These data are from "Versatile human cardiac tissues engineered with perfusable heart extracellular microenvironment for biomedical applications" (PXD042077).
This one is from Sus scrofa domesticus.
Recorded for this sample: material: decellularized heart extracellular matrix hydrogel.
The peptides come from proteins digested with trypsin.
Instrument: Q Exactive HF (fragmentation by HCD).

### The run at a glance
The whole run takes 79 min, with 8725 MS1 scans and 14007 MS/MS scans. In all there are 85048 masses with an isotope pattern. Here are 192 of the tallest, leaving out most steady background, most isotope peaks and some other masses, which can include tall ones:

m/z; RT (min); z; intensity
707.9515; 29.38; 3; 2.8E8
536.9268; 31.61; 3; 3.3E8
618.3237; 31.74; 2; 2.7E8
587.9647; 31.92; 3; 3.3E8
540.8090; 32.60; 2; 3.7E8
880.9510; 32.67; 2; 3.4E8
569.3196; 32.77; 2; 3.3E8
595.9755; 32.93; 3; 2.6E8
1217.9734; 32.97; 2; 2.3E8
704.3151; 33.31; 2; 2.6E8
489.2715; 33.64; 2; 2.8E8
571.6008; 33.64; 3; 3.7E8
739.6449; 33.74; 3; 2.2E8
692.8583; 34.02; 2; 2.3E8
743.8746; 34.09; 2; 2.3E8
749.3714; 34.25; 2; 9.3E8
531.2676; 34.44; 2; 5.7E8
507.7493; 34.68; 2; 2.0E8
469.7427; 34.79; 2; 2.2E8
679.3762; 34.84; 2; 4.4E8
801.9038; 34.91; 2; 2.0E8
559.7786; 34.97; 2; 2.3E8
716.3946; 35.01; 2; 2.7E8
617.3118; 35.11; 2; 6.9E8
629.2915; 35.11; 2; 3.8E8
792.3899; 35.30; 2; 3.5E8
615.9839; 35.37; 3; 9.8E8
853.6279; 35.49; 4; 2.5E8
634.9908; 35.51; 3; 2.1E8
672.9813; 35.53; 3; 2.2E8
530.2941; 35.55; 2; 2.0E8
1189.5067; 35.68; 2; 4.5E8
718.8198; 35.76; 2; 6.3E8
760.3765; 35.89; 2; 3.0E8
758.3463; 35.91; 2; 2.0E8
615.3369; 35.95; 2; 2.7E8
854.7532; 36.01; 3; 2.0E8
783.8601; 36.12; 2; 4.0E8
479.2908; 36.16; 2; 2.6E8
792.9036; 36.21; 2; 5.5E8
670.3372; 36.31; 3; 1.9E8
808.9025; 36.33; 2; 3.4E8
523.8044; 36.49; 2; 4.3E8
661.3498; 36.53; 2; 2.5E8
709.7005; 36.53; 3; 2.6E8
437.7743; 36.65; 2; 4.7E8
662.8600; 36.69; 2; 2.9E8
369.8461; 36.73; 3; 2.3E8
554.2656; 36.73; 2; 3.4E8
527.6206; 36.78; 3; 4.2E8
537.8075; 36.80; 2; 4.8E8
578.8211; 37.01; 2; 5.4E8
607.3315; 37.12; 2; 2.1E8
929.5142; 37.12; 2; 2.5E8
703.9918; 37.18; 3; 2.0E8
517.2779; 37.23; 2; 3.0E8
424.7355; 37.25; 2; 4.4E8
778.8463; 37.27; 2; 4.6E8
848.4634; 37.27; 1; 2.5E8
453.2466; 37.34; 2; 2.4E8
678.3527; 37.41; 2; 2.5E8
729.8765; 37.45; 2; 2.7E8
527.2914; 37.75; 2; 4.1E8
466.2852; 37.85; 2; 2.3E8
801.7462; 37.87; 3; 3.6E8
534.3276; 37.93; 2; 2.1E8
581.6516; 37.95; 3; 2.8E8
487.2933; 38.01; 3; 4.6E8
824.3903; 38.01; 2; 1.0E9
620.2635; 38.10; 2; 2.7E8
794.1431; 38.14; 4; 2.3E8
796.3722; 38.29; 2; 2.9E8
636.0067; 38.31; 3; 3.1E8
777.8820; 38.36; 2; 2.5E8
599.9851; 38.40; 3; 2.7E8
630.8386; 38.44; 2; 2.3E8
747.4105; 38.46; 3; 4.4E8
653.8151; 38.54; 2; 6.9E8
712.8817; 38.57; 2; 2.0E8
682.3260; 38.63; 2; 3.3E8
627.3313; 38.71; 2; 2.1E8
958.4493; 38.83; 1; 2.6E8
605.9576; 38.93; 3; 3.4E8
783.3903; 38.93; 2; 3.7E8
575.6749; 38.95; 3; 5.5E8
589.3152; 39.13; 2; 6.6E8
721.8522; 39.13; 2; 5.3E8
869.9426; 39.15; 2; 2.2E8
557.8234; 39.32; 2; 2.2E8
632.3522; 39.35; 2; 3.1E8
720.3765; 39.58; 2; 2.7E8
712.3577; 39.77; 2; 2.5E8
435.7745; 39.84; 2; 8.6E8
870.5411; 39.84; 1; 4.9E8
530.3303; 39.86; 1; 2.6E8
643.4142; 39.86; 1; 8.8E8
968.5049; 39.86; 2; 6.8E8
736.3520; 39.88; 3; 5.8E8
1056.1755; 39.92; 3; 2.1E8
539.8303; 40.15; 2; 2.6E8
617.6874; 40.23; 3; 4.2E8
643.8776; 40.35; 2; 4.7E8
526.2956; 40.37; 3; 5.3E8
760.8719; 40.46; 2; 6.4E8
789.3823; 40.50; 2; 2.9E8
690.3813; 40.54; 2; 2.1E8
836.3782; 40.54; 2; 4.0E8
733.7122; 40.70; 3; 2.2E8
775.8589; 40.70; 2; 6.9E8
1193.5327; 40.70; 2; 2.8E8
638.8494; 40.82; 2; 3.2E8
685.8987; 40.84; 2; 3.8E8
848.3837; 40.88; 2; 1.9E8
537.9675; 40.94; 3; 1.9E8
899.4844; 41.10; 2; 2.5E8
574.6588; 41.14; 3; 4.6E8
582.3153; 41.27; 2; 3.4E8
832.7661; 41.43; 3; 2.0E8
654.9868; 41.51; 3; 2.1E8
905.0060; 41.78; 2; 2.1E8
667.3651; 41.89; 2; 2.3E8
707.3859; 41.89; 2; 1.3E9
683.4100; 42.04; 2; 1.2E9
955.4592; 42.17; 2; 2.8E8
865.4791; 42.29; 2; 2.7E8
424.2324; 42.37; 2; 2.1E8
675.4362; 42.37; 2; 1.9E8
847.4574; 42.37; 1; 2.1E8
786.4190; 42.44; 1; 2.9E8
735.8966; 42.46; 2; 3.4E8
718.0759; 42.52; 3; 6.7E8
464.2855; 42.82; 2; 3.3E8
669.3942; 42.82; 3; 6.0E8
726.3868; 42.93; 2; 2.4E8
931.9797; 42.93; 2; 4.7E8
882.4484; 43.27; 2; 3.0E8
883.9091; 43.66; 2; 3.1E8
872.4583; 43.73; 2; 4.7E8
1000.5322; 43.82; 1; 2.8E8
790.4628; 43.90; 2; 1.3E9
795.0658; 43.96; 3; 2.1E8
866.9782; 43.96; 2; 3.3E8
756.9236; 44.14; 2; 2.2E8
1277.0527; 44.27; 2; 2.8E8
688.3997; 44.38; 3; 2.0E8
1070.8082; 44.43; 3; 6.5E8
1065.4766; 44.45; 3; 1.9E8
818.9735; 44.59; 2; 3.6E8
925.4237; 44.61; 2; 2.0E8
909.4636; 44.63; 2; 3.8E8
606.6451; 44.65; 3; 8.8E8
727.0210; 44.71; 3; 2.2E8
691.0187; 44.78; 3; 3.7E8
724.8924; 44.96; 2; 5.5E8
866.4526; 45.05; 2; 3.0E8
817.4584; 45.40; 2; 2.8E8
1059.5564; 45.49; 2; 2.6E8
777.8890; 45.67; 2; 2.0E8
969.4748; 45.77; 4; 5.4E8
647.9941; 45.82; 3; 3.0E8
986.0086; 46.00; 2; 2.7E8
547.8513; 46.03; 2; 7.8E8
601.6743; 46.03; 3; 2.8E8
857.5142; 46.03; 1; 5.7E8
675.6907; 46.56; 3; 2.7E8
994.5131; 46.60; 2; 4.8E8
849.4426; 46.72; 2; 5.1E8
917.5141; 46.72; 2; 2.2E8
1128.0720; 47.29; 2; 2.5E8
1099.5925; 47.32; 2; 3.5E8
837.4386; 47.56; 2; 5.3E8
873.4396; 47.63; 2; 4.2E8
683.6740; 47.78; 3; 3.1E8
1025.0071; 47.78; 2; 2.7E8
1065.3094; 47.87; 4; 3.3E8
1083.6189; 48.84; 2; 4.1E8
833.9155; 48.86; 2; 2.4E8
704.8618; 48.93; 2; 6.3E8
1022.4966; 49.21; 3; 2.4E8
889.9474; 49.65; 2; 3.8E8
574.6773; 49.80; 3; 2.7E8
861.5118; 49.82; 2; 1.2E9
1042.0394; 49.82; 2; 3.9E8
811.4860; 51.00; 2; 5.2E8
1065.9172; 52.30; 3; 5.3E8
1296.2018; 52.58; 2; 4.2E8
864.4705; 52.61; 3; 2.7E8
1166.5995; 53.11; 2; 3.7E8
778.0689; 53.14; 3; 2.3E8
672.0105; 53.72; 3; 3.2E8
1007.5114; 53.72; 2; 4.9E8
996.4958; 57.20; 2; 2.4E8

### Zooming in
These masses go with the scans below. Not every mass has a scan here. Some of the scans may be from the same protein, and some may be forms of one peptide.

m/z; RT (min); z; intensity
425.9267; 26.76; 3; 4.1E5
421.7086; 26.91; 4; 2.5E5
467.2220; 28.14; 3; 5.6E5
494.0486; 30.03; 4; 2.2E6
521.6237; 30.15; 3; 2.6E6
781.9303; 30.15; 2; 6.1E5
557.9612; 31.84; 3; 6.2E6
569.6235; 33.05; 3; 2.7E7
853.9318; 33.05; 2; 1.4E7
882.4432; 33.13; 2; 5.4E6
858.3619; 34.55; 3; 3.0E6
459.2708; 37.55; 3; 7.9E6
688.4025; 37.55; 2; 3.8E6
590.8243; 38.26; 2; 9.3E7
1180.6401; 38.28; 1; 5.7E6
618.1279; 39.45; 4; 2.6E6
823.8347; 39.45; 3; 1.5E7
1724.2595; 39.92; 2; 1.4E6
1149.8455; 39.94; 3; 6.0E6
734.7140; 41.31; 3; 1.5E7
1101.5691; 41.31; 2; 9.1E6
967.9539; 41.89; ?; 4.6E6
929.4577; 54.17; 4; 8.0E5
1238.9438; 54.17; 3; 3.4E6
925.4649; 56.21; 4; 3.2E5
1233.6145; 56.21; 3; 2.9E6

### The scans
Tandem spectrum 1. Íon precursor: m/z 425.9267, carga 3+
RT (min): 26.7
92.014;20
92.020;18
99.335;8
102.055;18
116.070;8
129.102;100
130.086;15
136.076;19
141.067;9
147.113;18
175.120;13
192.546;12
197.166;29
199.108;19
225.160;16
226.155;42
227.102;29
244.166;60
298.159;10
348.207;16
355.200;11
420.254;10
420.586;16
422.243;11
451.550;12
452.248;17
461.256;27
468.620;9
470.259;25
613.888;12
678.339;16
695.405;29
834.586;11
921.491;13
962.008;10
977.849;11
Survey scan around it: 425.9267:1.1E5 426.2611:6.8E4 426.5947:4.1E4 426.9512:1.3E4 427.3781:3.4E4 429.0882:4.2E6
Fragment ions: y(1) +K (147.11); y(2) +P (244.17); y(4) +PE (470.26); y(6) +PK (695.41); y(6)++ (348.21); y(8) +PE (921.49); y(8)++ (461.26); y(1)-H2O (129.10); y(1)-NH3 (130.09); y(2)-H2O (226.16); y(3)-H2O (355.20); y(4)-H2O (452.25); b(2)-NH3 (225.16); precursor-NH3+++ (420.25); Imm-E (102.06)
Top candidate: KLLPEPKPEPK, probability 99%

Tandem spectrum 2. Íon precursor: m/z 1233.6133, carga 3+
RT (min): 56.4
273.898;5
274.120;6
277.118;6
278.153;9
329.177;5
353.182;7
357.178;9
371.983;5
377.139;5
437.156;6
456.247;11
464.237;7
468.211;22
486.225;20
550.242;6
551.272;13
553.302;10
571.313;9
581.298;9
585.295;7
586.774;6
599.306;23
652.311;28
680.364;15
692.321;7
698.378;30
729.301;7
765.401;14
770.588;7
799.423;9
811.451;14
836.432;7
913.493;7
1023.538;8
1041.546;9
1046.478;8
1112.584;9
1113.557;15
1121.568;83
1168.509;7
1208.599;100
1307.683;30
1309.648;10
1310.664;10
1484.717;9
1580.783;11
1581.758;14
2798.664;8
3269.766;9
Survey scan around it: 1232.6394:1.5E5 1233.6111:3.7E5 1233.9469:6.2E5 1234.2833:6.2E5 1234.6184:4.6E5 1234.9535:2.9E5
Fragment ions: y(2) +MK (278.15); y(3) +W (464.24); y(4) +S (551.27); y(5) +T (652.31); y(6) +I (765.40); y(7) +A (836.43); y(10) +PST (1121.57); y(11) +S (1208.60); y(12) +V (1307.68); y(14) +C(cam)L (1580.78); b(4) (486.23); b(5) +I (599.31); b(6) +V (698.38); b(7) +L (811.45); b(9) +TE (1041.55); b(10) +A (1112.58); b(3)-H2O (353.18); b(4)-H2O (468.21); b(5)-H2O (581.30); b(6)-H2O (680.36); b(9)-H2O (1023.54); b(12)-H2O (1310.66); a(5) (571.31); internal C(cam)L (274.12); internal FE (277.12); internal IQD (357.18); internal QDIV (456.25)
Top candidate: EIQDIVLTEAESVGSSAIFEC(cam)LVSPSTAITSWMK, probability 90%

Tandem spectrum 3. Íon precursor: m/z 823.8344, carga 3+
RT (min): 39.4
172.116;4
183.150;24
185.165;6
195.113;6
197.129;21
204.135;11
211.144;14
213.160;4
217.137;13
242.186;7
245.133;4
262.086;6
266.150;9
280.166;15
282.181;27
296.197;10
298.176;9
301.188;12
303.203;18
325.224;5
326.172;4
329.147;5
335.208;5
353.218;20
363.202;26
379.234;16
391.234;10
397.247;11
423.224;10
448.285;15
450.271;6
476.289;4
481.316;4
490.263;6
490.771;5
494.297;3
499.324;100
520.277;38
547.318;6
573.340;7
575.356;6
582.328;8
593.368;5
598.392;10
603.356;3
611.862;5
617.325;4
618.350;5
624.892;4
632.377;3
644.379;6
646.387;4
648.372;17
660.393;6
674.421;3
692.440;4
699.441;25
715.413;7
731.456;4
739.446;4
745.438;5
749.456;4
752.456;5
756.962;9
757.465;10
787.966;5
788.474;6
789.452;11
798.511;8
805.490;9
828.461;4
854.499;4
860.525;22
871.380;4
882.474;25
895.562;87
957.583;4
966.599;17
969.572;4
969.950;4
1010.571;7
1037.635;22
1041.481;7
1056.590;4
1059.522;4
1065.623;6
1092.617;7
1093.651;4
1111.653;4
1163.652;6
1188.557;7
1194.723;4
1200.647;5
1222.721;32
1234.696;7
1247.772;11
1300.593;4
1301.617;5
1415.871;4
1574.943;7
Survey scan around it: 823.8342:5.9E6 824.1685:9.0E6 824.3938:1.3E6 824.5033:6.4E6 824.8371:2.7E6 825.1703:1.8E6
Fragment ions: y(2) +GK (204.14); y(3) +V (303.20); y(5) +PV (499.32); y(6) +V (598.39); y(7) +T (699.44); y(8) +V (798.51); y(9) +P (895.56); y(9)++ (448.29); y(10) +A (966.60); y(11) +A (1037.64); y(13) +PI (1247.77); y(15) +PA (1415.87); y(16)++ +P (756.96); y(17)++ +P (805.49); b(2) +VI (213.16); b(8) (860.53); b(9) +P (957.58); b(12) +PPA (1222.72); b(12)++ (611.86); b(13)++ +P (660.39); b(15)++ +IA (752.46); b(16) +A (1574.94); b(16)++ (787.97); b(4)-NH3++ (211.14); b(12)-NH3++ (603.36); a(2) (185.17); a(12) (1194.72); internal PP (195.11); internal PV (197.13); internal IK (242.19); internal PPA (266.15); internal PVT-H2O (280.17); internal API (282.18); internal VPV (296.20); internal PVT (298.18); internal PVE (326.17); internal APIA (353.22); internal PPPA (363.20); internal PAPI (379.23); internal PPPV (391.23); internal PVTV (397.25); internal PPVE (423.22); internal PAPIA (450.27); internal PPAPI (476.29); internal PVTVP (494.30); internal PPPVE (520.28); internal PPPAPI (573.34); internal PVTVPV (593.37); y(16)++ isotope (757.47); b(16)++ isotope (788.47)
Top candidate: VIKPPPVEPPPAPIAAPVTVPVVGK, probability 99%

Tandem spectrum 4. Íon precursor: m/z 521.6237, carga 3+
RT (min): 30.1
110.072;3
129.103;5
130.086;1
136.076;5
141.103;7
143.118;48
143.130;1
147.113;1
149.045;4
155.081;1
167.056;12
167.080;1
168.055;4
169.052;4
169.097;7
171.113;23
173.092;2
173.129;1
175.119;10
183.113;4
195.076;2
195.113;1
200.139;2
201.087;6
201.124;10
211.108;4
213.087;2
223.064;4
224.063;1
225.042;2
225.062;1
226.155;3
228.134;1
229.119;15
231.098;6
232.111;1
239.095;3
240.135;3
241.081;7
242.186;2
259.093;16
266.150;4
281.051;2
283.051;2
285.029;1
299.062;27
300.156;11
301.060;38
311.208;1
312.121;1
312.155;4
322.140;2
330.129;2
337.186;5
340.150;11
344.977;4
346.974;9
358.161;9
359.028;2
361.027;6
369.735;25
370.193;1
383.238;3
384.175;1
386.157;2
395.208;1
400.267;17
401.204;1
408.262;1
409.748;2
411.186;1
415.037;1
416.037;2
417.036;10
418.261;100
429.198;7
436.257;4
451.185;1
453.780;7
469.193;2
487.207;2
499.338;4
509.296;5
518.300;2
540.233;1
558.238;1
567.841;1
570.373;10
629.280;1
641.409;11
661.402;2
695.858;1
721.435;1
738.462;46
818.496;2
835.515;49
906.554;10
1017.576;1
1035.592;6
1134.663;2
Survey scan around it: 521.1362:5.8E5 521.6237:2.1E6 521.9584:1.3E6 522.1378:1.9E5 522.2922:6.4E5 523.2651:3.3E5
Fragment ions: y(1) +R (175.12); y(3) +PK (400.27); y(4) +V (499.34); y(5) +A (570.37); y(6) +A (641.41); y(7) +P (738.46); y(7)++ (369.74); y(8) +P (835.52); y(8)++ (418.26); y(9) +A (906.55); y(9)++ (453.78); y(10) +E (1035.59); y(10)++ (518.30); y(11) +V (1134.66); y(11)++ (567.84); b(2) +AV (171.11); b(3) +E (300.16); b(4) +E (429.20); y(3)-NH3 (383.24); y(7)-NH3 (721.44); y(8)-NH3 (818.50); y(8)-NH3++ (409.75); y(10)-H2O (1017.58); y(10)-H2O++ (509.30); b(4)-H2O (411.19); a(2) (143.12); a(4) (401.20); internal AP-CO (141.10); internal AP (169.10); internal EA-CO (173.09); internal PP (195.11); internal EA (201.09); internal VE-CO (201.12); internal VE-H2O (211.11); internal PK (226.16); internal VE (229.12); internal EE-CO (231.10); internal PAA (240.14); internal EE-H2O (241.08); internal EE (259.09); internal APP (266.15); internal APPA (337.19); internal VEE-H2O (340.15); internal VEE (358.16); internal PPAAV (436.26); internal EEVE (487.21)
Top candidate: AVEEVEAPPAAVPKR, probability 99%

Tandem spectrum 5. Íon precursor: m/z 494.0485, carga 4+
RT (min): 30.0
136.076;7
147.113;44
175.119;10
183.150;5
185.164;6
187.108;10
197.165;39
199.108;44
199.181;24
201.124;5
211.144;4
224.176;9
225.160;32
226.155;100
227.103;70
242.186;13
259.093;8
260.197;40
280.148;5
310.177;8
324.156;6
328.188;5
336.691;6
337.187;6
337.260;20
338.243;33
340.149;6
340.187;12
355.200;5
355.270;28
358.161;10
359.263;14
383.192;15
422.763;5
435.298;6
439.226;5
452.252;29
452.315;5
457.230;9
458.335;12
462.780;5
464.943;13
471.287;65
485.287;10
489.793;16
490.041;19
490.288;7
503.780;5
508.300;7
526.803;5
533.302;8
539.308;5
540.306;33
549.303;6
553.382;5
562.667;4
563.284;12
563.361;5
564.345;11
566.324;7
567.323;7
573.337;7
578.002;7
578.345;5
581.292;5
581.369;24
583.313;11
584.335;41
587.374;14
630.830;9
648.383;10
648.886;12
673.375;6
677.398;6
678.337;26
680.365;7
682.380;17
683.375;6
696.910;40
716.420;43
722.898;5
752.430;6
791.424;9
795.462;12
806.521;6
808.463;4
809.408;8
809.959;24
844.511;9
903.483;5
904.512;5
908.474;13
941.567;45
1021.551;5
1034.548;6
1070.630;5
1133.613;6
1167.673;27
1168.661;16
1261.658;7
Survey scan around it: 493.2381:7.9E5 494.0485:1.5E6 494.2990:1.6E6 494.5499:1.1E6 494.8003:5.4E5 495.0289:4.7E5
Compared with scan 1, this peptide measures about 697.41 Da heavier. The peaks in common include scan 1's y(1). Moved by the same mass, divided by the ion's charge: scan 1's y(2) to 941.57 (y(8) here), y(4) to 1167.67 (y(10) here), y(6)++ to 696.91 (y(12)++ here), y(8)++ to 809.96 (y(14)++ here).
Fragment ions: y(1) +K (147.11); y(2) +L (260.20); y(3) +V (359.26); y(4) +V (458.34); y(5) +E (587.37); y(6) +E (716.42); y(7) +K (844.51); y(7)++ (422.76); y(8) +P (941.57); y(8)++ (471.29); y(10) +PE (1167.67); y(10)++ (584.34); y(11)++ +K (648.38); y(12)++ +P (696.91); y(12)+++ (464.94); y(14)++ +PE (809.96); y(14)+++ (540.31); y(15)+++ +L (578.00); b(2) +KL (242.19); b(3) +L (355.27); b(5) +PE (581.37); b(7) +PK (806.52); y(8)-NH3++ (462.78); y(9)-H2O++ (526.80); y(13)-H2O++ (752.43); b(2)-H2O (224.18); b(2)-NH3 (225.16); b(3)-H2O (337.26); b(3)-NH3 (338.24); b(4)-NH3 (435.30); b(5)-H2O (563.36); b(5)-NH3 (564.35); b(9)-NH3++ (508.30); precursor-NH3++++ (489.79); internal LP-CO (183.15); internal PE-CO (199.11); internal LP (211.14); internal PK (226.16); internal PE (227.10); internal EE (259.09); internal EVV-H2O (310.18); internal PEP (324.16); internal EVV (328.19); internal EPK-H2O (337.19); internal EEV-H2O (340.15); internal LPE (340.19); internal EPK (355.20); internal EEV (358.16); internal PEPK (452.25); internal EEVV (457.23); internal PEPKP (549.30); internal PEPKE (581.29); internal PKEEV (583.31); internal PKPEPK (677.40); internal PKEEVV (682.38); precursor-NH3++++ isotope (490.04); precursor-NH3++++ 2nd isotope (490.29); y(11)++ isotope (648.89)
Top candidate: KLLPEPKPEPKEEVVLK, probability 99%

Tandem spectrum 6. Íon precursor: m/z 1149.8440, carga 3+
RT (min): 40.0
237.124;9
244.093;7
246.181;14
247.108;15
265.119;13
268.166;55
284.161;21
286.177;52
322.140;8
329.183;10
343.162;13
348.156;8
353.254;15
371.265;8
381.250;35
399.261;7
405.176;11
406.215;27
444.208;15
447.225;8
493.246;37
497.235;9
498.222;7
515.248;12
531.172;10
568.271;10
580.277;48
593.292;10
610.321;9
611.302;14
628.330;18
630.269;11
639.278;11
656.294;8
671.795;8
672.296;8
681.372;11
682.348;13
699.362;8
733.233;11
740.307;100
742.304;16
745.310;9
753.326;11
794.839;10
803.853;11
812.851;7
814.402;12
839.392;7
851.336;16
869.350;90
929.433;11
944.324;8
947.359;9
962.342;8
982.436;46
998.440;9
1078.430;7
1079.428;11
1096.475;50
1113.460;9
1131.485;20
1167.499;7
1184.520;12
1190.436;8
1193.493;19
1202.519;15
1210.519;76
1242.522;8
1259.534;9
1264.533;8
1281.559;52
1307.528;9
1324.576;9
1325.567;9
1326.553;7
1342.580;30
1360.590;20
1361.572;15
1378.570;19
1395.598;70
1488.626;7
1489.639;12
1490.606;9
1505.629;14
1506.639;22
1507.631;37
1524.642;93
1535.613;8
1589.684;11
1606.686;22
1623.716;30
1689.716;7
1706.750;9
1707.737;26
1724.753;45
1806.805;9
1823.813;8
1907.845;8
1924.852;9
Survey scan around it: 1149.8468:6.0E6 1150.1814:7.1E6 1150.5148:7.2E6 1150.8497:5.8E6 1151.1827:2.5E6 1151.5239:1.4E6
Fragment ions: y(2) +VK (246.18); y(3) +C(cam) (406.22); y(4) +S (493.25); y(5) +S (580.28); y(6) +C(cam) (740.31); y(7) +E (869.35); y(8) +L (982.44); y(9) +N (1096.48); y(10) +N (1210.52); y(11) +A (1281.56); y(12) +N (1395.60); y(13) +E (1524.64); y(14) +V (1623.72); y(15) +T (1724.75); y(16) +V (1823.81); b(3) +ALT (286.18); b(4) +I (399.26); b(6) +ND (628.33); b(7) +A (699.36); b(8) +D (814.40); b(9) +D (929.43); b(11) +SD (1131.49); b(12) +A (1202.52); b(13) +G (1259.53); b(14) +T (1360.59); y(7)-H2O (851.34); y(10)-NH3 (1193.49); y(11)-NH3 (1264.53); y(12)-NH3 (1378.57); y(13)-NH3 (1507.63); y(14)-NH3++ (803.85); y(15)-NH3 (1707.74); y(17)-NH3 (1907.85); b(3)-H2O (268.17); b(4)-H2O (381.25); b(6)-H2O (610.32); b(6)-NH3 (611.30); b(7)-NH3 (682.35); b(10)-H2O (998.44); b(11)-H2O (1113.46); b(12)-H2O (1184.52); b(13)-NH3 (1242.52); b(14)-H2O (1342.58); b(15)-H2O (1505.63); b(15)-NH3 (1506.64); b(16)-H2O (1606.69); b(17)-NH3 (1706.75); b(18)-H2O (1806.81); a(4) (371.27); internal TY-CO (237.12); internal EN (244.09); internal TY-H2O (247.11); internal TY (265.12); internal GTY (322.14); internal TIN (329.18); internal IND (343.16); internal TIND (444.21)
Top candidate: ALTINDADDSDAGTYTVTVENANNLEC(cam)SSC(cam)VK, probability 99%

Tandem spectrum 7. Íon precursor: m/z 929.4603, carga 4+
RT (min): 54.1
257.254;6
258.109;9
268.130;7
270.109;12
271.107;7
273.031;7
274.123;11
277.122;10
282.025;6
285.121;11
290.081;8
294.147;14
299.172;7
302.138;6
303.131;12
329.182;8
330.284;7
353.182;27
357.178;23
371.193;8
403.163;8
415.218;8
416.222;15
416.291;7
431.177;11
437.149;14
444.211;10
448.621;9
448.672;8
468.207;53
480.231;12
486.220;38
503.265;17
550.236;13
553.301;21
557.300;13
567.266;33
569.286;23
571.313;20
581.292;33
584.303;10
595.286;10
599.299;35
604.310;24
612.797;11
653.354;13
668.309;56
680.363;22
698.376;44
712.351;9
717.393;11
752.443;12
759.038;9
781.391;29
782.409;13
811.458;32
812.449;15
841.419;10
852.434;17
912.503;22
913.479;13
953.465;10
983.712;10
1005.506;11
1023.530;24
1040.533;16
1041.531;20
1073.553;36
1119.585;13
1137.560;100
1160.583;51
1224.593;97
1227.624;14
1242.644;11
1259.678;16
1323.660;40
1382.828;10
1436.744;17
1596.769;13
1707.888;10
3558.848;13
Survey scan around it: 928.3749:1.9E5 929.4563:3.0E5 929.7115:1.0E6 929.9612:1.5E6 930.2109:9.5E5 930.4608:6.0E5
Against scan 2, this peptide measures about 15.99 Da heavier. Shared peaks include scan 2's b(4), b(5), b(6), b(7) and b(9). Moved by the same mass: that scan's y(2) to 294.15, y(3) to 480.23, y(4) to 567.27, y(5) to 668.31, y(6) to 781.39.
Fragment ions: y(2) +M(ox)K (294.15); y(3) +W (480.23); y(4) +S (567.27); y(5) +T (668.31); y(6) +I (781.39); y(7) +A (852.43); y(8) +T (953.47); y(10) +PS (1137.56); y(10)++ (569.29); y(11) +S (1224.59); y(11)++ (612.80); y(12) +V (1323.66); y(13) +L (1436.74); y(14) +C(cam) (1596.77); b(3) +EIQ (371.19); b(4) +D (486.22); b(5) +I (599.30); b(6) +V (698.38); b(7) +L (811.46); b(8) +T (912.50); b(9) +E (1041.53); y(2)-NH3 (277.12); y(4)-NH3 (550.24); y(5)-CH4SO (604.31); y(6)-CH4SO (717.39); b(3)-H2O (353.18); b(4)-H2O (468.21); b(5)-H2O (581.29); b(6)-H2O (680.36); b(9)-H2O (1023.53); internal C(cam)L (274.12); internal EC(cam) (290.08); internal GSSA (303.13); internal IQD (357.18); internal EC(cam)L (403.16); internal LTEA (415.22); internal TEAE (431.18); internal FEC(cam) (437.15)
Top candidate: EIQDIVLTEAESVGSSAIFEC(cam)LVSPSTAITSWM(ox)K, probability 99%

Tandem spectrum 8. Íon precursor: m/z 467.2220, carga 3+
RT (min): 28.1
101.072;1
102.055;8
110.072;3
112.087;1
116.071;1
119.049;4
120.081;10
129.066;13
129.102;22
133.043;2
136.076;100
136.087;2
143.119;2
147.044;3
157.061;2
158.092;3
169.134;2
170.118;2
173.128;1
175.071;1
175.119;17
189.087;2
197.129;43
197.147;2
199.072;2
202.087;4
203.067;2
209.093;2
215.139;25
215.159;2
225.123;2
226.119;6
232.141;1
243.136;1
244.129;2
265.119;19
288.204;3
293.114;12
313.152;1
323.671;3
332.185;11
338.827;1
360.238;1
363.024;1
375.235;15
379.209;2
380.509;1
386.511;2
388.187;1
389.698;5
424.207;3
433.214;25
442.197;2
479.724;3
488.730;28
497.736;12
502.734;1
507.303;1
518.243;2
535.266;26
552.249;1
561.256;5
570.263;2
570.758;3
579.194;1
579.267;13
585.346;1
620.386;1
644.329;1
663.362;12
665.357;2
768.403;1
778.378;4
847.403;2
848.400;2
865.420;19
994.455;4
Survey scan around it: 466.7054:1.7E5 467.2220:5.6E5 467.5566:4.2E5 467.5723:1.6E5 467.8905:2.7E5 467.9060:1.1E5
Fragment ions: y(1) +R (175.12); y(2) +I (288.20); y(3) +S (375.24); y(4) +C(cam) (535.27); y(5) +K (663.36); y(5)++ (332.19); y(6)++ +D (389.70); y(7) +S (865.42); y(7)++ (433.21); y(8) +E (994.46); y(8)++ (497.74); y(9)++ +Y (579.27); y(9)+++ (386.51); b(2) +EI (243.14); y(1)-NH3 (158.09); y(4)-NH3 (518.24); y(5)-NH3++ (323.67); y(7)-H2O (847.40); y(7)-NH3 (848.40); y(7)-H2O++ (424.21); y(8)-H2O++ (488.73); y(9)-H2O++ (570.26); y(9)-NH3++ (570.76); b(2)-H2O (225.12); b(3)-H2O (388.19); a(1) (102.06); a(2) (215.14); internal SD-CO (175.07); internal SD (203.07); internal DK (244.13); internal YE-CO (265.12); internal YE (293.11); Imm-R-NH3 (112.09); Imm-C(cam) (133.04); Imm-Y (136.08)
Top candidate: EIYESDKC(cam)SIR, probability 99%

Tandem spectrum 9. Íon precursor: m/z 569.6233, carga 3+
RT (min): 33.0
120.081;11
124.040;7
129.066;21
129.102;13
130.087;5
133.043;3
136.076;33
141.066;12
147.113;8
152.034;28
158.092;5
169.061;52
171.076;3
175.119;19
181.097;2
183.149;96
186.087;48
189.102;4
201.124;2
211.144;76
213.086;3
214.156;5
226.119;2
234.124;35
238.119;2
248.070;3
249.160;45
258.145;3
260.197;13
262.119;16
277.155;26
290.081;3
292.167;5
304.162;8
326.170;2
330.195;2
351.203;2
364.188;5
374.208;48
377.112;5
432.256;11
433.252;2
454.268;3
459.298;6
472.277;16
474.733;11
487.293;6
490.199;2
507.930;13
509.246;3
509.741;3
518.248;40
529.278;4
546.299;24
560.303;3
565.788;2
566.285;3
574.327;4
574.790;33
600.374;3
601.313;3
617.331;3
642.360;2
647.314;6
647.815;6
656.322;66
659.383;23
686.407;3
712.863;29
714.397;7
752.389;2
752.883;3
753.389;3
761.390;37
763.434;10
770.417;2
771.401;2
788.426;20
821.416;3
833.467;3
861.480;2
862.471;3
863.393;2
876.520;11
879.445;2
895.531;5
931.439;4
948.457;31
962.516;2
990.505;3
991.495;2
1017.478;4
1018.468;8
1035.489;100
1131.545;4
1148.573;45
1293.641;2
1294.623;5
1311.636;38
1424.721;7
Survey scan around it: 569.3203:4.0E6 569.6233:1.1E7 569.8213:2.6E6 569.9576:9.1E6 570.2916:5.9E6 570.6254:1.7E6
Fragment ions: y(1) +R (175.12); y(2) +E (304.16); y(3) +K (432.26); y(4) +N (546.30); y(5) +L (659.38); y(5)++ (330.20); y(6) +E (788.43); y(7) +C(cam) (948.46); y(7)++ (474.73); y(8) +S (1035.49); y(8)++ (518.25); y(9) +L (1148.57); y(9)++ (574.79); y(10) +Y (1311.64); y(10)++ (656.32); y(11) +L (1424.72); y(11)++ (712.86); y(12)++ +P (761.39); y(12)+++ (507.93); b(2) +GQ (186.09); y(4)-NH3 (529.28); y(5)-NH3 (642.36); y(6)-H2O (770.42); y(6)-NH3 (771.40); y(7)-NH3 (931.44); y(8)-H2O (1017.48); y(8)-NH3 (1018.47); y(8)-H2O++ (509.25); y(9)-NH3 (1131.55); y(9)-H2O++ (565.79); y(10)-H2O++ (647.31); y(10)-NH3++ (647.82); y(12)-H2O++ (752.39); y(12)-NH3++ (752.88); b(2)-NH3 (169.06); a(2) (158.09); internal PL-CO (183.15); internal LS (201.12); internal PL (211.14); internal QP (226.12); internal SC(cam) (248.07); internal LY-CO (249.16); internal KE (258.15); internal LY (277.16); internal C(cam)E (290.08); internal YLS (364.19); internal PLY (374.21); internal SC(cam)E (377.11); internal PLYL (487.29); internal LSC(cam)E (490.20); internal PLYLS (574.33); Imm-C(cam) (133.04); Imm-Y (136.08); y(9)-H2O++ isotope (566.29); y(12)-NH3++ isotope (753.39)
Top candidate: GQPLYLSC(cam)ELNKER, probability 99%

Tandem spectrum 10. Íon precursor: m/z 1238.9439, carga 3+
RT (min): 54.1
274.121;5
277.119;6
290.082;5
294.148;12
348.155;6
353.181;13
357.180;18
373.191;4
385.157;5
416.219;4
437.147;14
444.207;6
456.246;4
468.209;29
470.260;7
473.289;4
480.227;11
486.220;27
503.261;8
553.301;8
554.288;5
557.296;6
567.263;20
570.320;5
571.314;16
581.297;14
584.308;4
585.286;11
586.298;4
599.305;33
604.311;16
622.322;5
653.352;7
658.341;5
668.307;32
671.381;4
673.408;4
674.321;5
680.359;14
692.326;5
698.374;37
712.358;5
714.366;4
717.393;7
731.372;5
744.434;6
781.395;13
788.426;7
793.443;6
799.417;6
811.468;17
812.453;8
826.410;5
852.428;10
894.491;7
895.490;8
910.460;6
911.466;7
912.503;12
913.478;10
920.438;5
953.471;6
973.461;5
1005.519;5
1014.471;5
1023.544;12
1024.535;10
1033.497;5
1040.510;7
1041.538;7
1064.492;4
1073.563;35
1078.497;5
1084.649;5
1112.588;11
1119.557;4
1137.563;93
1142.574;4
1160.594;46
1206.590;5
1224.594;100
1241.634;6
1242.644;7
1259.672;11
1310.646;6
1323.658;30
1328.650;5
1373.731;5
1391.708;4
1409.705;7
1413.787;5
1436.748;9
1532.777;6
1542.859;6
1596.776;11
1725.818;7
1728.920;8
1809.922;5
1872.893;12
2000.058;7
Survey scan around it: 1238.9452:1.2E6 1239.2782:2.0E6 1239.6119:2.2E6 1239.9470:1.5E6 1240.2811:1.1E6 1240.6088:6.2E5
Same neutral mass as scan 7, at another charge and at about the same time. Shared peaks include that scan's y(6), y(7), y(8), y(10), y(11), y(12), y(13) and y(14).
Fragment ions: y(2) +M(ox)K (294.15); y(3) +W (480.23); y(4) +S (567.26); y(5) +T (668.31); y(6) +I (781.40); y(7) +A (852.43); y(8) +T (953.47); y(9) +S (1040.51); y(10) +P (1137.56); y(11) +S (1224.59); y(12) +V (1323.66); y(13) +L (1436.75); y(14) +C(cam) (1596.78); y(15) +E (1725.82); y(16) +F (1872.89); b(4) (486.22); b(5) +I (599.31); b(6) +V (698.37); b(7) +L (811.47); b(8) +T (912.50); b(9) +E (1041.54); b(10) +A (1112.59); b(11) +E (1241.63); b(12) +S (1328.65); y(2)-NH3 (277.12); y(4)-CH4SO (503.26); y(5)-CH4SO (604.31); y(6)-CH4SO (717.39); y(7)-CH4SO (788.43); y(10)-CH4SO (1073.56); y(10)-H2O (1119.56); y(11)-CH4SO (1160.59); y(11)-H2O (1206.59); y(12)-CH4SO (1259.67); y(14)-CH4SO (1532.78); b(3)-H2O (353.18); b(4)-H2O (468.21); b(5)-H2O (581.30); b(6)-H2O (680.36); b(7)-H2O (793.44); b(8)-H2O (894.49); b(8)-NH3 (895.49); b(9)-H2O (1023.54); b(9)-NH3 (1024.54); b(12)-H2O (1310.65); b(13)-H2O (1409.71); internal C(cam)L (274.12); internal EC(cam) (290.08); internal IQD (357.18); internal C(cam)LV (373.19); internal FEC(cam) (437.15); internal QDIV (456.25); internal IQDI (470.26); b(11) isotope (1242.64)
Top candidate: EIQDIVLTEAESVGSSAIFEC(cam)LVSPSTAITSWM(ox)K, probability 99%

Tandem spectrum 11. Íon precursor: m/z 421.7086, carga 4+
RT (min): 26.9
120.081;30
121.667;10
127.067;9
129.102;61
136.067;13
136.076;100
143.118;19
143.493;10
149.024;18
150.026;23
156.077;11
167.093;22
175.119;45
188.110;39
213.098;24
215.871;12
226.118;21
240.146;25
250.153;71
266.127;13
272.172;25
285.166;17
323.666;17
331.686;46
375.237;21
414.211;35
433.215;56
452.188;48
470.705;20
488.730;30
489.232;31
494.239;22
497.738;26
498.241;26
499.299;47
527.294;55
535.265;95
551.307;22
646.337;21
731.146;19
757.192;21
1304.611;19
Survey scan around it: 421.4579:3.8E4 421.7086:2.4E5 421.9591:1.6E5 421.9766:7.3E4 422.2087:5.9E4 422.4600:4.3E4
Compared with scan 8, this peptide measures about 284.16 Da heavier. The peaks in common include scan 8's y(1), y(3), y(4), y(7)++ and y(8)++. Shifted by that mass: scan 8's b(2) to 527.29 (b(5) here).
Fragment ions: y(1) +R (175.12); y(3) +SI (375.24); y(4) +C(cam) (535.27); y(7)++ +SDK (433.22); y(8)++ +E (497.74); b(3) +AGR (285.17); b(4) +E (414.21); b(5) +I (527.29); y(5)-NH3 (646.34); y(5)-NH3++ (323.67); y(8)-H2O++ (488.73); a(5) (499.30); Imm-Y (136.08); y(8)-H2O++ isotope (489.23); y(8)++ isotope (498.24)
Top candidate: AGREIYESDKC(cam)SIR, probability 99%

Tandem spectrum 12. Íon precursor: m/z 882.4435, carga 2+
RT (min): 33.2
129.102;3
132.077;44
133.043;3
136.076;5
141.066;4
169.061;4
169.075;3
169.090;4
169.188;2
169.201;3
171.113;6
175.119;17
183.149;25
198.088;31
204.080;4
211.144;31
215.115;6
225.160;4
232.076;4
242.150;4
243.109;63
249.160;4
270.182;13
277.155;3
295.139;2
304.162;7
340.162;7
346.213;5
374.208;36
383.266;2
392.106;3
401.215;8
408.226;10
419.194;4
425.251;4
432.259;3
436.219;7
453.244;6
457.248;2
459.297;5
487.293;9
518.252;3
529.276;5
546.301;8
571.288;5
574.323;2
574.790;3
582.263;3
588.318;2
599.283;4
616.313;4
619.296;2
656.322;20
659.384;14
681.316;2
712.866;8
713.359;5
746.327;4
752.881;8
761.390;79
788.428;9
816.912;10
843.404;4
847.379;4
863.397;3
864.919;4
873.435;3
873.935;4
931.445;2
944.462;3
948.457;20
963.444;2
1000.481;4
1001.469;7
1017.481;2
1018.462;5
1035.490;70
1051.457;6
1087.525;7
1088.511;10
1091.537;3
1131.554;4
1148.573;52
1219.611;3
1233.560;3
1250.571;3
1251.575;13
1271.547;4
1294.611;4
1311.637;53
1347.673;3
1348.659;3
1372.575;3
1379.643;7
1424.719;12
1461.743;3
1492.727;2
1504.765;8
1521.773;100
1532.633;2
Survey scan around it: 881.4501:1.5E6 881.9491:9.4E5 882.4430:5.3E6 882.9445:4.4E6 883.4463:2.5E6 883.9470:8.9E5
Relative to scan 9, this peptide measures about 57.02 Da heavier. Recurring here: that scan's y(8)++, y(9), y(9)++, y(10), y(10)++, y(11), y(11)++ and y(12)++. Shifted by that mass: scan 9's b(2) to 243.11.
Fragment ions: y(1) +R (175.12); y(2) +E (304.16); y(3) +K (432.26); y(4) +N (546.30); y(5) +L (659.38); y(6) +E (788.43); y(7) +C(cam) (948.46); y(8) +S (1035.49); y(8)++ (518.25); y(9) +L (1148.57); y(9)++ (574.79); y(10) +Y (1311.64); y(10)++ (656.32); y(11) +L (1424.72); y(11)++ (712.87); y(12) +P (1521.77); y(12)++ (761.39); b(2) +(cam)-GQ (243.11); b(3) +P (340.16); b(4) +L (453.24); b(5) +Y (616.31); y(4)-NH3 (529.28); y(8)-H2O (1017.48); y(8)-NH3 (1018.46); y(9)-NH3 (1131.55); y(10)-NH3 (1294.61); y(12)-NH3++ (752.88); y(13)-NH3++ (816.91); b(4)-NH3 (436.22); b(5)-NH3 (599.28); a(2) (215.12); a(4) (425.25); a(5) (588.32); precursor-H2O++ (873.44); precursor-NH3++ (873.94); internal PL-CO (183.15); internal PL (211.14); internal LY-CO (249.16); internal LY (277.16); internal PLY (374.21); internal PLYL (487.29); internal PLYLS (574.32); Imm-C(cam) (133.04); Imm-Y (136.08)
Top candidate: (cam)-GQPLYLSC(cam)ELNKER, probability 50%; or something unlisted, probability 50%

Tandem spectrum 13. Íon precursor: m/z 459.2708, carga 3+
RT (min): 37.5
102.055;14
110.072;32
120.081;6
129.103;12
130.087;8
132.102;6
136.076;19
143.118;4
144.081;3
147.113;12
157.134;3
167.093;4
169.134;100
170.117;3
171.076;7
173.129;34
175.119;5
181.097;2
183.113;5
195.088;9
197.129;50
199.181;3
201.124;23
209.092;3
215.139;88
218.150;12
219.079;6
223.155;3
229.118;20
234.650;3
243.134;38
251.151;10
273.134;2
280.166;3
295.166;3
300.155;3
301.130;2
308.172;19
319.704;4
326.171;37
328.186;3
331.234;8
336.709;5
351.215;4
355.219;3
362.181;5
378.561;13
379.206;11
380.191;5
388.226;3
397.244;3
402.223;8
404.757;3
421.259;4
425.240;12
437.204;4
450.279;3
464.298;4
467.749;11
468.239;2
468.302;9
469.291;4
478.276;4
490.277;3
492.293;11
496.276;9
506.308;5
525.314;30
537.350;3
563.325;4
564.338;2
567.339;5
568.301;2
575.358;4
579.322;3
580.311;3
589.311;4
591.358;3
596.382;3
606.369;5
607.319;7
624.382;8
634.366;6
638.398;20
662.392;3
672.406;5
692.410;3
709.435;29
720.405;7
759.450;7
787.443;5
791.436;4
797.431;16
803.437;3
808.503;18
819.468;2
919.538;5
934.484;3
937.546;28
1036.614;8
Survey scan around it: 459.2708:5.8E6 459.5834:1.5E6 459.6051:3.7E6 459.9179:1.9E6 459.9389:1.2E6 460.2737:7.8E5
Fragment ions: y(1) +K (147.11); y(2) +A (218.15); y(3) +L (331.23); y(4)++ +H (234.65); y(5) +G (525.31); y(6) +L (638.40); y(6)++ (319.70); y(7) +A (709.44); y(7)++ (355.22); y(8) +V (808.50); y(8)++ (404.76); y(9) +E (937.55); y(10) +V (1036.61); y(11)++ +P (567.34); y(11)+++ (378.56); b(2) +IE (243.13); b(5) +PVE (568.30); y(1)-H2O (129.10); y(1)-NH3 (130.09); y(2)-NH3 (201.12); y(4)-H2O (450.28); y(7)-NH3 (692.41); y(9)-H2O (919.54); a(2) (215.14); internal EVA (300.16); internal LGH (308.17); internal EPV (326.17); internal VEV (328.19); internal ALGH (379.21); internal LGHL (421.26); internal PVEV (425.24); internal PVEVA (496.28); Imm-E (102.06); Imm-H (110.07)
Top candidate: IEPVEVALGHLAK, probability 99%
Probably mixed in: SLELHYQAFLR (3+, m/z 459.58): y(1) (175.12); y(4) (506.31); b(5) (580.31); y(5) (634.37); y(6) (797.43); y(7) (934.48)

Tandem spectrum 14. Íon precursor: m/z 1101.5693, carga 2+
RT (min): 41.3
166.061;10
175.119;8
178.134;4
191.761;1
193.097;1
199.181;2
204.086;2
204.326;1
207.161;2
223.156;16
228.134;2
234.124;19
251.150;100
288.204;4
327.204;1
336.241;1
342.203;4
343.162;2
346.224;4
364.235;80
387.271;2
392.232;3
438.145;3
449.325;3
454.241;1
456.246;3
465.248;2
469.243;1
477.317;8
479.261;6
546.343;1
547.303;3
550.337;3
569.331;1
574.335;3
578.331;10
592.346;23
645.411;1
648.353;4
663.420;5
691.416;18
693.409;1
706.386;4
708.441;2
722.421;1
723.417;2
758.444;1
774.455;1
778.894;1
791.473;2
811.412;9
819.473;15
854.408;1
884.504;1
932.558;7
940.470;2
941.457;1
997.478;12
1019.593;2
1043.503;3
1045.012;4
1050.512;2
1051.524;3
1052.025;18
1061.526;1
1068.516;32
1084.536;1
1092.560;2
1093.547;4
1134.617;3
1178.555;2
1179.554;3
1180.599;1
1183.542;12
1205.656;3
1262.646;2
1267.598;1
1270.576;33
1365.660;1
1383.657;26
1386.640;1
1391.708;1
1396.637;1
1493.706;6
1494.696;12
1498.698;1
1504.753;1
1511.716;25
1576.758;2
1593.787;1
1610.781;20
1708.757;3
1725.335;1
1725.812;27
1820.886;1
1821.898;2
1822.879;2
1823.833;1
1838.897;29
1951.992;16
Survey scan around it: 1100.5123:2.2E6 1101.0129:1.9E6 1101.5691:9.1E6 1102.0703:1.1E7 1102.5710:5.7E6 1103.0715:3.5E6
Fragment ions: y(1) +R (175.12); y(2) +L (288.20); y(3) +V (387.27); y(4) +C(cam) (547.30); y(5) +T (648.35); y(6) +Y (811.41); y(8) +GE (997.48); y(9) +A (1068.52); y(10) +D (1183.54); y(11) +S (1270.58); y(12) +L (1383.66); y(13) +Q (1511.72); y(14) +V (1610.78); y(15) +D (1725.81); y(16) +I (1838.90); y(17) +I (1951.99); b(2) +LH (251.15); b(3) +I (364.24); b(4) +I (477.32); b(5) +D (592.35); b(6) +V (691.42); b(7) +Q (819.47); b(8) +L (932.56); b(9) +S (1019.59); b(10) +D (1134.62); b(11) +A (1205.66); b(13) +GE (1391.71); y(9)-H2O (1050.51); y(12)-H2O (1365.66); y(13)-H2O (1493.71); y(13)-NH3 (1494.70); y(15)-H2O++ (854.41); y(16)-H2O (1820.89); b(3)-H2O (346.22); b(5)-H2O (574.34); a(2) (223.16); a(3) (336.24); a(4) (449.33); a(6) (663.42); precursor-H2O++ (1092.56); internal VQ (228.13); internal IID (342.20); internal DVQ (343.16); internal IDVQ (456.25); internal HIID (479.26); y(16)-H2O isotope (1821.90)
Top candidate: LHIIDVQLSDAGEYTC(cam)VLR, probability 99%

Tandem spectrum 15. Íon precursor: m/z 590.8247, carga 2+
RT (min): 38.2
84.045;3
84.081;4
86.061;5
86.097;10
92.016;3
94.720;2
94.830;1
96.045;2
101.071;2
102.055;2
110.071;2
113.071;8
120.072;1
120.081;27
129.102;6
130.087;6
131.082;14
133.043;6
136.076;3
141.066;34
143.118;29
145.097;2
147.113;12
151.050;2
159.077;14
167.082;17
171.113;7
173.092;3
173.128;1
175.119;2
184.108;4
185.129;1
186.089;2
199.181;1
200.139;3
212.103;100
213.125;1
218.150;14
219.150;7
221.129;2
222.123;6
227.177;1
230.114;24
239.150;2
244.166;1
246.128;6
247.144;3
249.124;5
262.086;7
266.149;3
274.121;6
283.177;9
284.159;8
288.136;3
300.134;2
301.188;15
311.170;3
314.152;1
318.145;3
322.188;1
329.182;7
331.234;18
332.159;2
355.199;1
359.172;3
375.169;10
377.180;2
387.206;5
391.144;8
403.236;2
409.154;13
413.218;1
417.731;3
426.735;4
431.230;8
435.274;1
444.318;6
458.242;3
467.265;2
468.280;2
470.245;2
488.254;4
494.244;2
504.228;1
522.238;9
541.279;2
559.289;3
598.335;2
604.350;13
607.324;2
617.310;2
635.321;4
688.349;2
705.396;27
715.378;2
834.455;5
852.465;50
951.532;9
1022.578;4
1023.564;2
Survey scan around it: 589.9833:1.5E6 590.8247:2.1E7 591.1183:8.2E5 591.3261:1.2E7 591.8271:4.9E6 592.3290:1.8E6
Fragment ions: y(1) +K (147.11); y(2) +A (218.15); y(3) +L (331.23); y(4) +I (444.32); y(5) +C(cam) (604.35); y(6) +T (705.40); y(7) +F (852.47); y(7)++ (426.74); y(8) +V (951.53); y(9) +A (1022.58); b(2) +GT (159.08); b(3) +A (230.11); b(4) +V (329.18); y(1)-H2O (129.10); y(1)-NH3 (130.09); y(2)-H2O (200.14); y(7)-H2O (834.46); y(7)-H2O++ (417.73); y(8)-H2O++ (467.27); b(2)-H2O (141.07); b(3)-H2O (212.10); b(4)-H2O (311.17); b(5)-H2O (458.24); b(6)-H2O (559.29); a(2) (131.08); a(4) (301.19); internal AV-CO (143.12); internal TA-CO (145.10); internal AV (171.11); internal TA (173.09); internal LA (185.13); internal IL-CO (199.18); internal VF-CO (219.15); internal FT-CO (221.13); internal IL (227.18); internal C(cam)I-CO (246.13); internal VF (247.14); internal FT (249.12); internal TC(cam) (262.09); internal C(cam)I (274.12); internal TC(cam)I (375.17); internal C(cam)IL (387.21); internal FTC(cam)-H2O (391.14); internal FTC(cam) (409.15); internal TC(cam)IL (488.25); internal FTC(cam)I (522.24); Imm-K-NH3 (84.08); Imm-L/I (86.10); Imm-F (120.08); Imm-C(cam) (133.04)
Top candidate: GTAVFTC(cam)ILAK, probability 99%

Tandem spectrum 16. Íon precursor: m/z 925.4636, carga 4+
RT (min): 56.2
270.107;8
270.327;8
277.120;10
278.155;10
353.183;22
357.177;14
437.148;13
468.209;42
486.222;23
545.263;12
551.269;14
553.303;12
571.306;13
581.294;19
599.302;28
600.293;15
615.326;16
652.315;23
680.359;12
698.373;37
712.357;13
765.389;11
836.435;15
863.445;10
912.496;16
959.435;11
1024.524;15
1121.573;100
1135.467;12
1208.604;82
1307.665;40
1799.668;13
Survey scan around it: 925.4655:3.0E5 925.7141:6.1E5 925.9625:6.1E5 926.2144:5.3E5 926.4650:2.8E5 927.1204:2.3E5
The same neutral mass as scan 2, in a different charge state and at about the same time. The peaks in common include that scan's y(2), y(4), y(5), y(6), y(7), y(10), y(11) and y(12).
Fragment ions: y(2) +MK (278.16); y(4) +SW (551.27); y(5) +T (652.32); y(6) +I (765.39); y(7) +A (836.44); y(9) +ST (1024.52); y(10) +P (1121.57); y(11) +S (1208.60); y(12) +V (1307.67); b(4) (486.22); b(5) +I (599.30); b(6) +V (698.37); b(8) +LT (912.50); b(3)-H2O (353.18); b(4)-H2O (468.21); b(5)-H2O (581.29); b(6)-H2O (680.36); internal FE (277.12); internal IQD (357.18); internal FEC(cam) (437.15)
Top candidate: EIQDIVLTEAESVGSSAIFEC(cam)LVSPSTAITSWMK, probability 90%

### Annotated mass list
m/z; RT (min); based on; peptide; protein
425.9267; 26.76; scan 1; KLLPEPKPEPK; Titin (A0A8D0P1X1)
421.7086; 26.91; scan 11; AGREIYESDKC(cam)SIR; Titin (A0A8D0P1X1)
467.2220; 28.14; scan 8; EIYESDKC(cam)SIR; Titin (A0A8D0P1X1)
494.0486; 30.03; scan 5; KLLPEPKPEPKEEVVLK; Titin (A0A8D0P1X1)
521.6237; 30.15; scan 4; AVEEVEAPPAAVPKR; Titin (A0A8D0P1X1)
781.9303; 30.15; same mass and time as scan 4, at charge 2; AVEEVEAPPAAVPKR; Titin (A0A8D0P1X1)
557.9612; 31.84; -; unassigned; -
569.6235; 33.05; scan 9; GQPLYLSC(cam)ELNKER; Titin (A0A8D0P1X1)
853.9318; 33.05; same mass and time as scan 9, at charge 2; GQPLYLSC(cam)ELNKER; Titin (A0A8D0P1X1)
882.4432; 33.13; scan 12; (cam)-GQPLYLSC(cam)ELNKER (uncertain); Titin (A0A8D0P1X1), if the peptide is right
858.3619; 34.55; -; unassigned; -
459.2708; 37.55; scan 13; IEPVEVALGHLAK; Titin (A0A8D0P1X1)
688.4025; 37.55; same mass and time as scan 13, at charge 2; IEPVEVALGHLAK; Titin (A0A8D0P1X1)
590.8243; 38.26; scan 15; GTAVFTC(cam)ILAK; Titin (A0A8D0P1X1)
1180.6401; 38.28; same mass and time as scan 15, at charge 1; GTAVFTC(cam)ILAK; Titin (A0A8D0P1X1)
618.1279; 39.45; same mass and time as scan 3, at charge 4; VIKPPPVEPPPAPIAAPVTVPVVGK; Titin (A0A8D0P1X1)
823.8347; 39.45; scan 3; VIKPPPVEPPPAPIAAPVTVPVVGK; Titin (A0A8D0P1X1)
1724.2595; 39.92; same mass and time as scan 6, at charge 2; ALTINDADDSDAGTYTVTVENANNLEC(cam)SSC(cam)VK; Titin (A0A8D0P1X1)
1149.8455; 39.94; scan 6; ALTINDADDSDAGTYTVTVENANNLEC(cam)SSC(cam)VK; Titin (A0A8D0P1X1)
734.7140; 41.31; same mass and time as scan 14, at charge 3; LHIIDVQLSDAGEYTC(cam)VLR; Titin (A0A8D0P1X1)
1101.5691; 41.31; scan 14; LHIIDVQLSDAGEYTC(cam)VLR; Titin (A0A8D0P1X1)
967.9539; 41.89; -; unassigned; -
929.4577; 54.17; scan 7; EIQDIVLTEAESVGSSAIFEC(cam)LVSPSTAITSWM(ox)K; Titin (A0A8D0P1X1)
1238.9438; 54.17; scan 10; EIQDIVLTEAESVGSSAIFEC(cam)LVSPSTAITSWM(ox)K; Titin (A0A8D0P1X1)
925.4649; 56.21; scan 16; EIQDIVLTEAESVGSSAIFEC(cam)LVSPSTAITSWMK; Titin (A0A8D0P1X1)
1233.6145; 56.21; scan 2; EIQDIVLTEAESVGSSAIFEC(cam)LVSPSTAITSWMK; Titin (A0A8D0P1X1)

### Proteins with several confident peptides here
- Scans 1, 2, 3, 4, 5, 6, 7, 8, 9, 10, 11, 13, 14, 15 and 16: 12 peptides of Titin (A0A8D0P1X1). These scans cover residues 4447-4459, 4477-4490, 4541-4557, 4591-4605, 4639-4663, 4728-4761, 4783-4801, 4835-4848, 4876-4907 and 4929-4939 of its 27034 residues. Scan 12 may belong here too.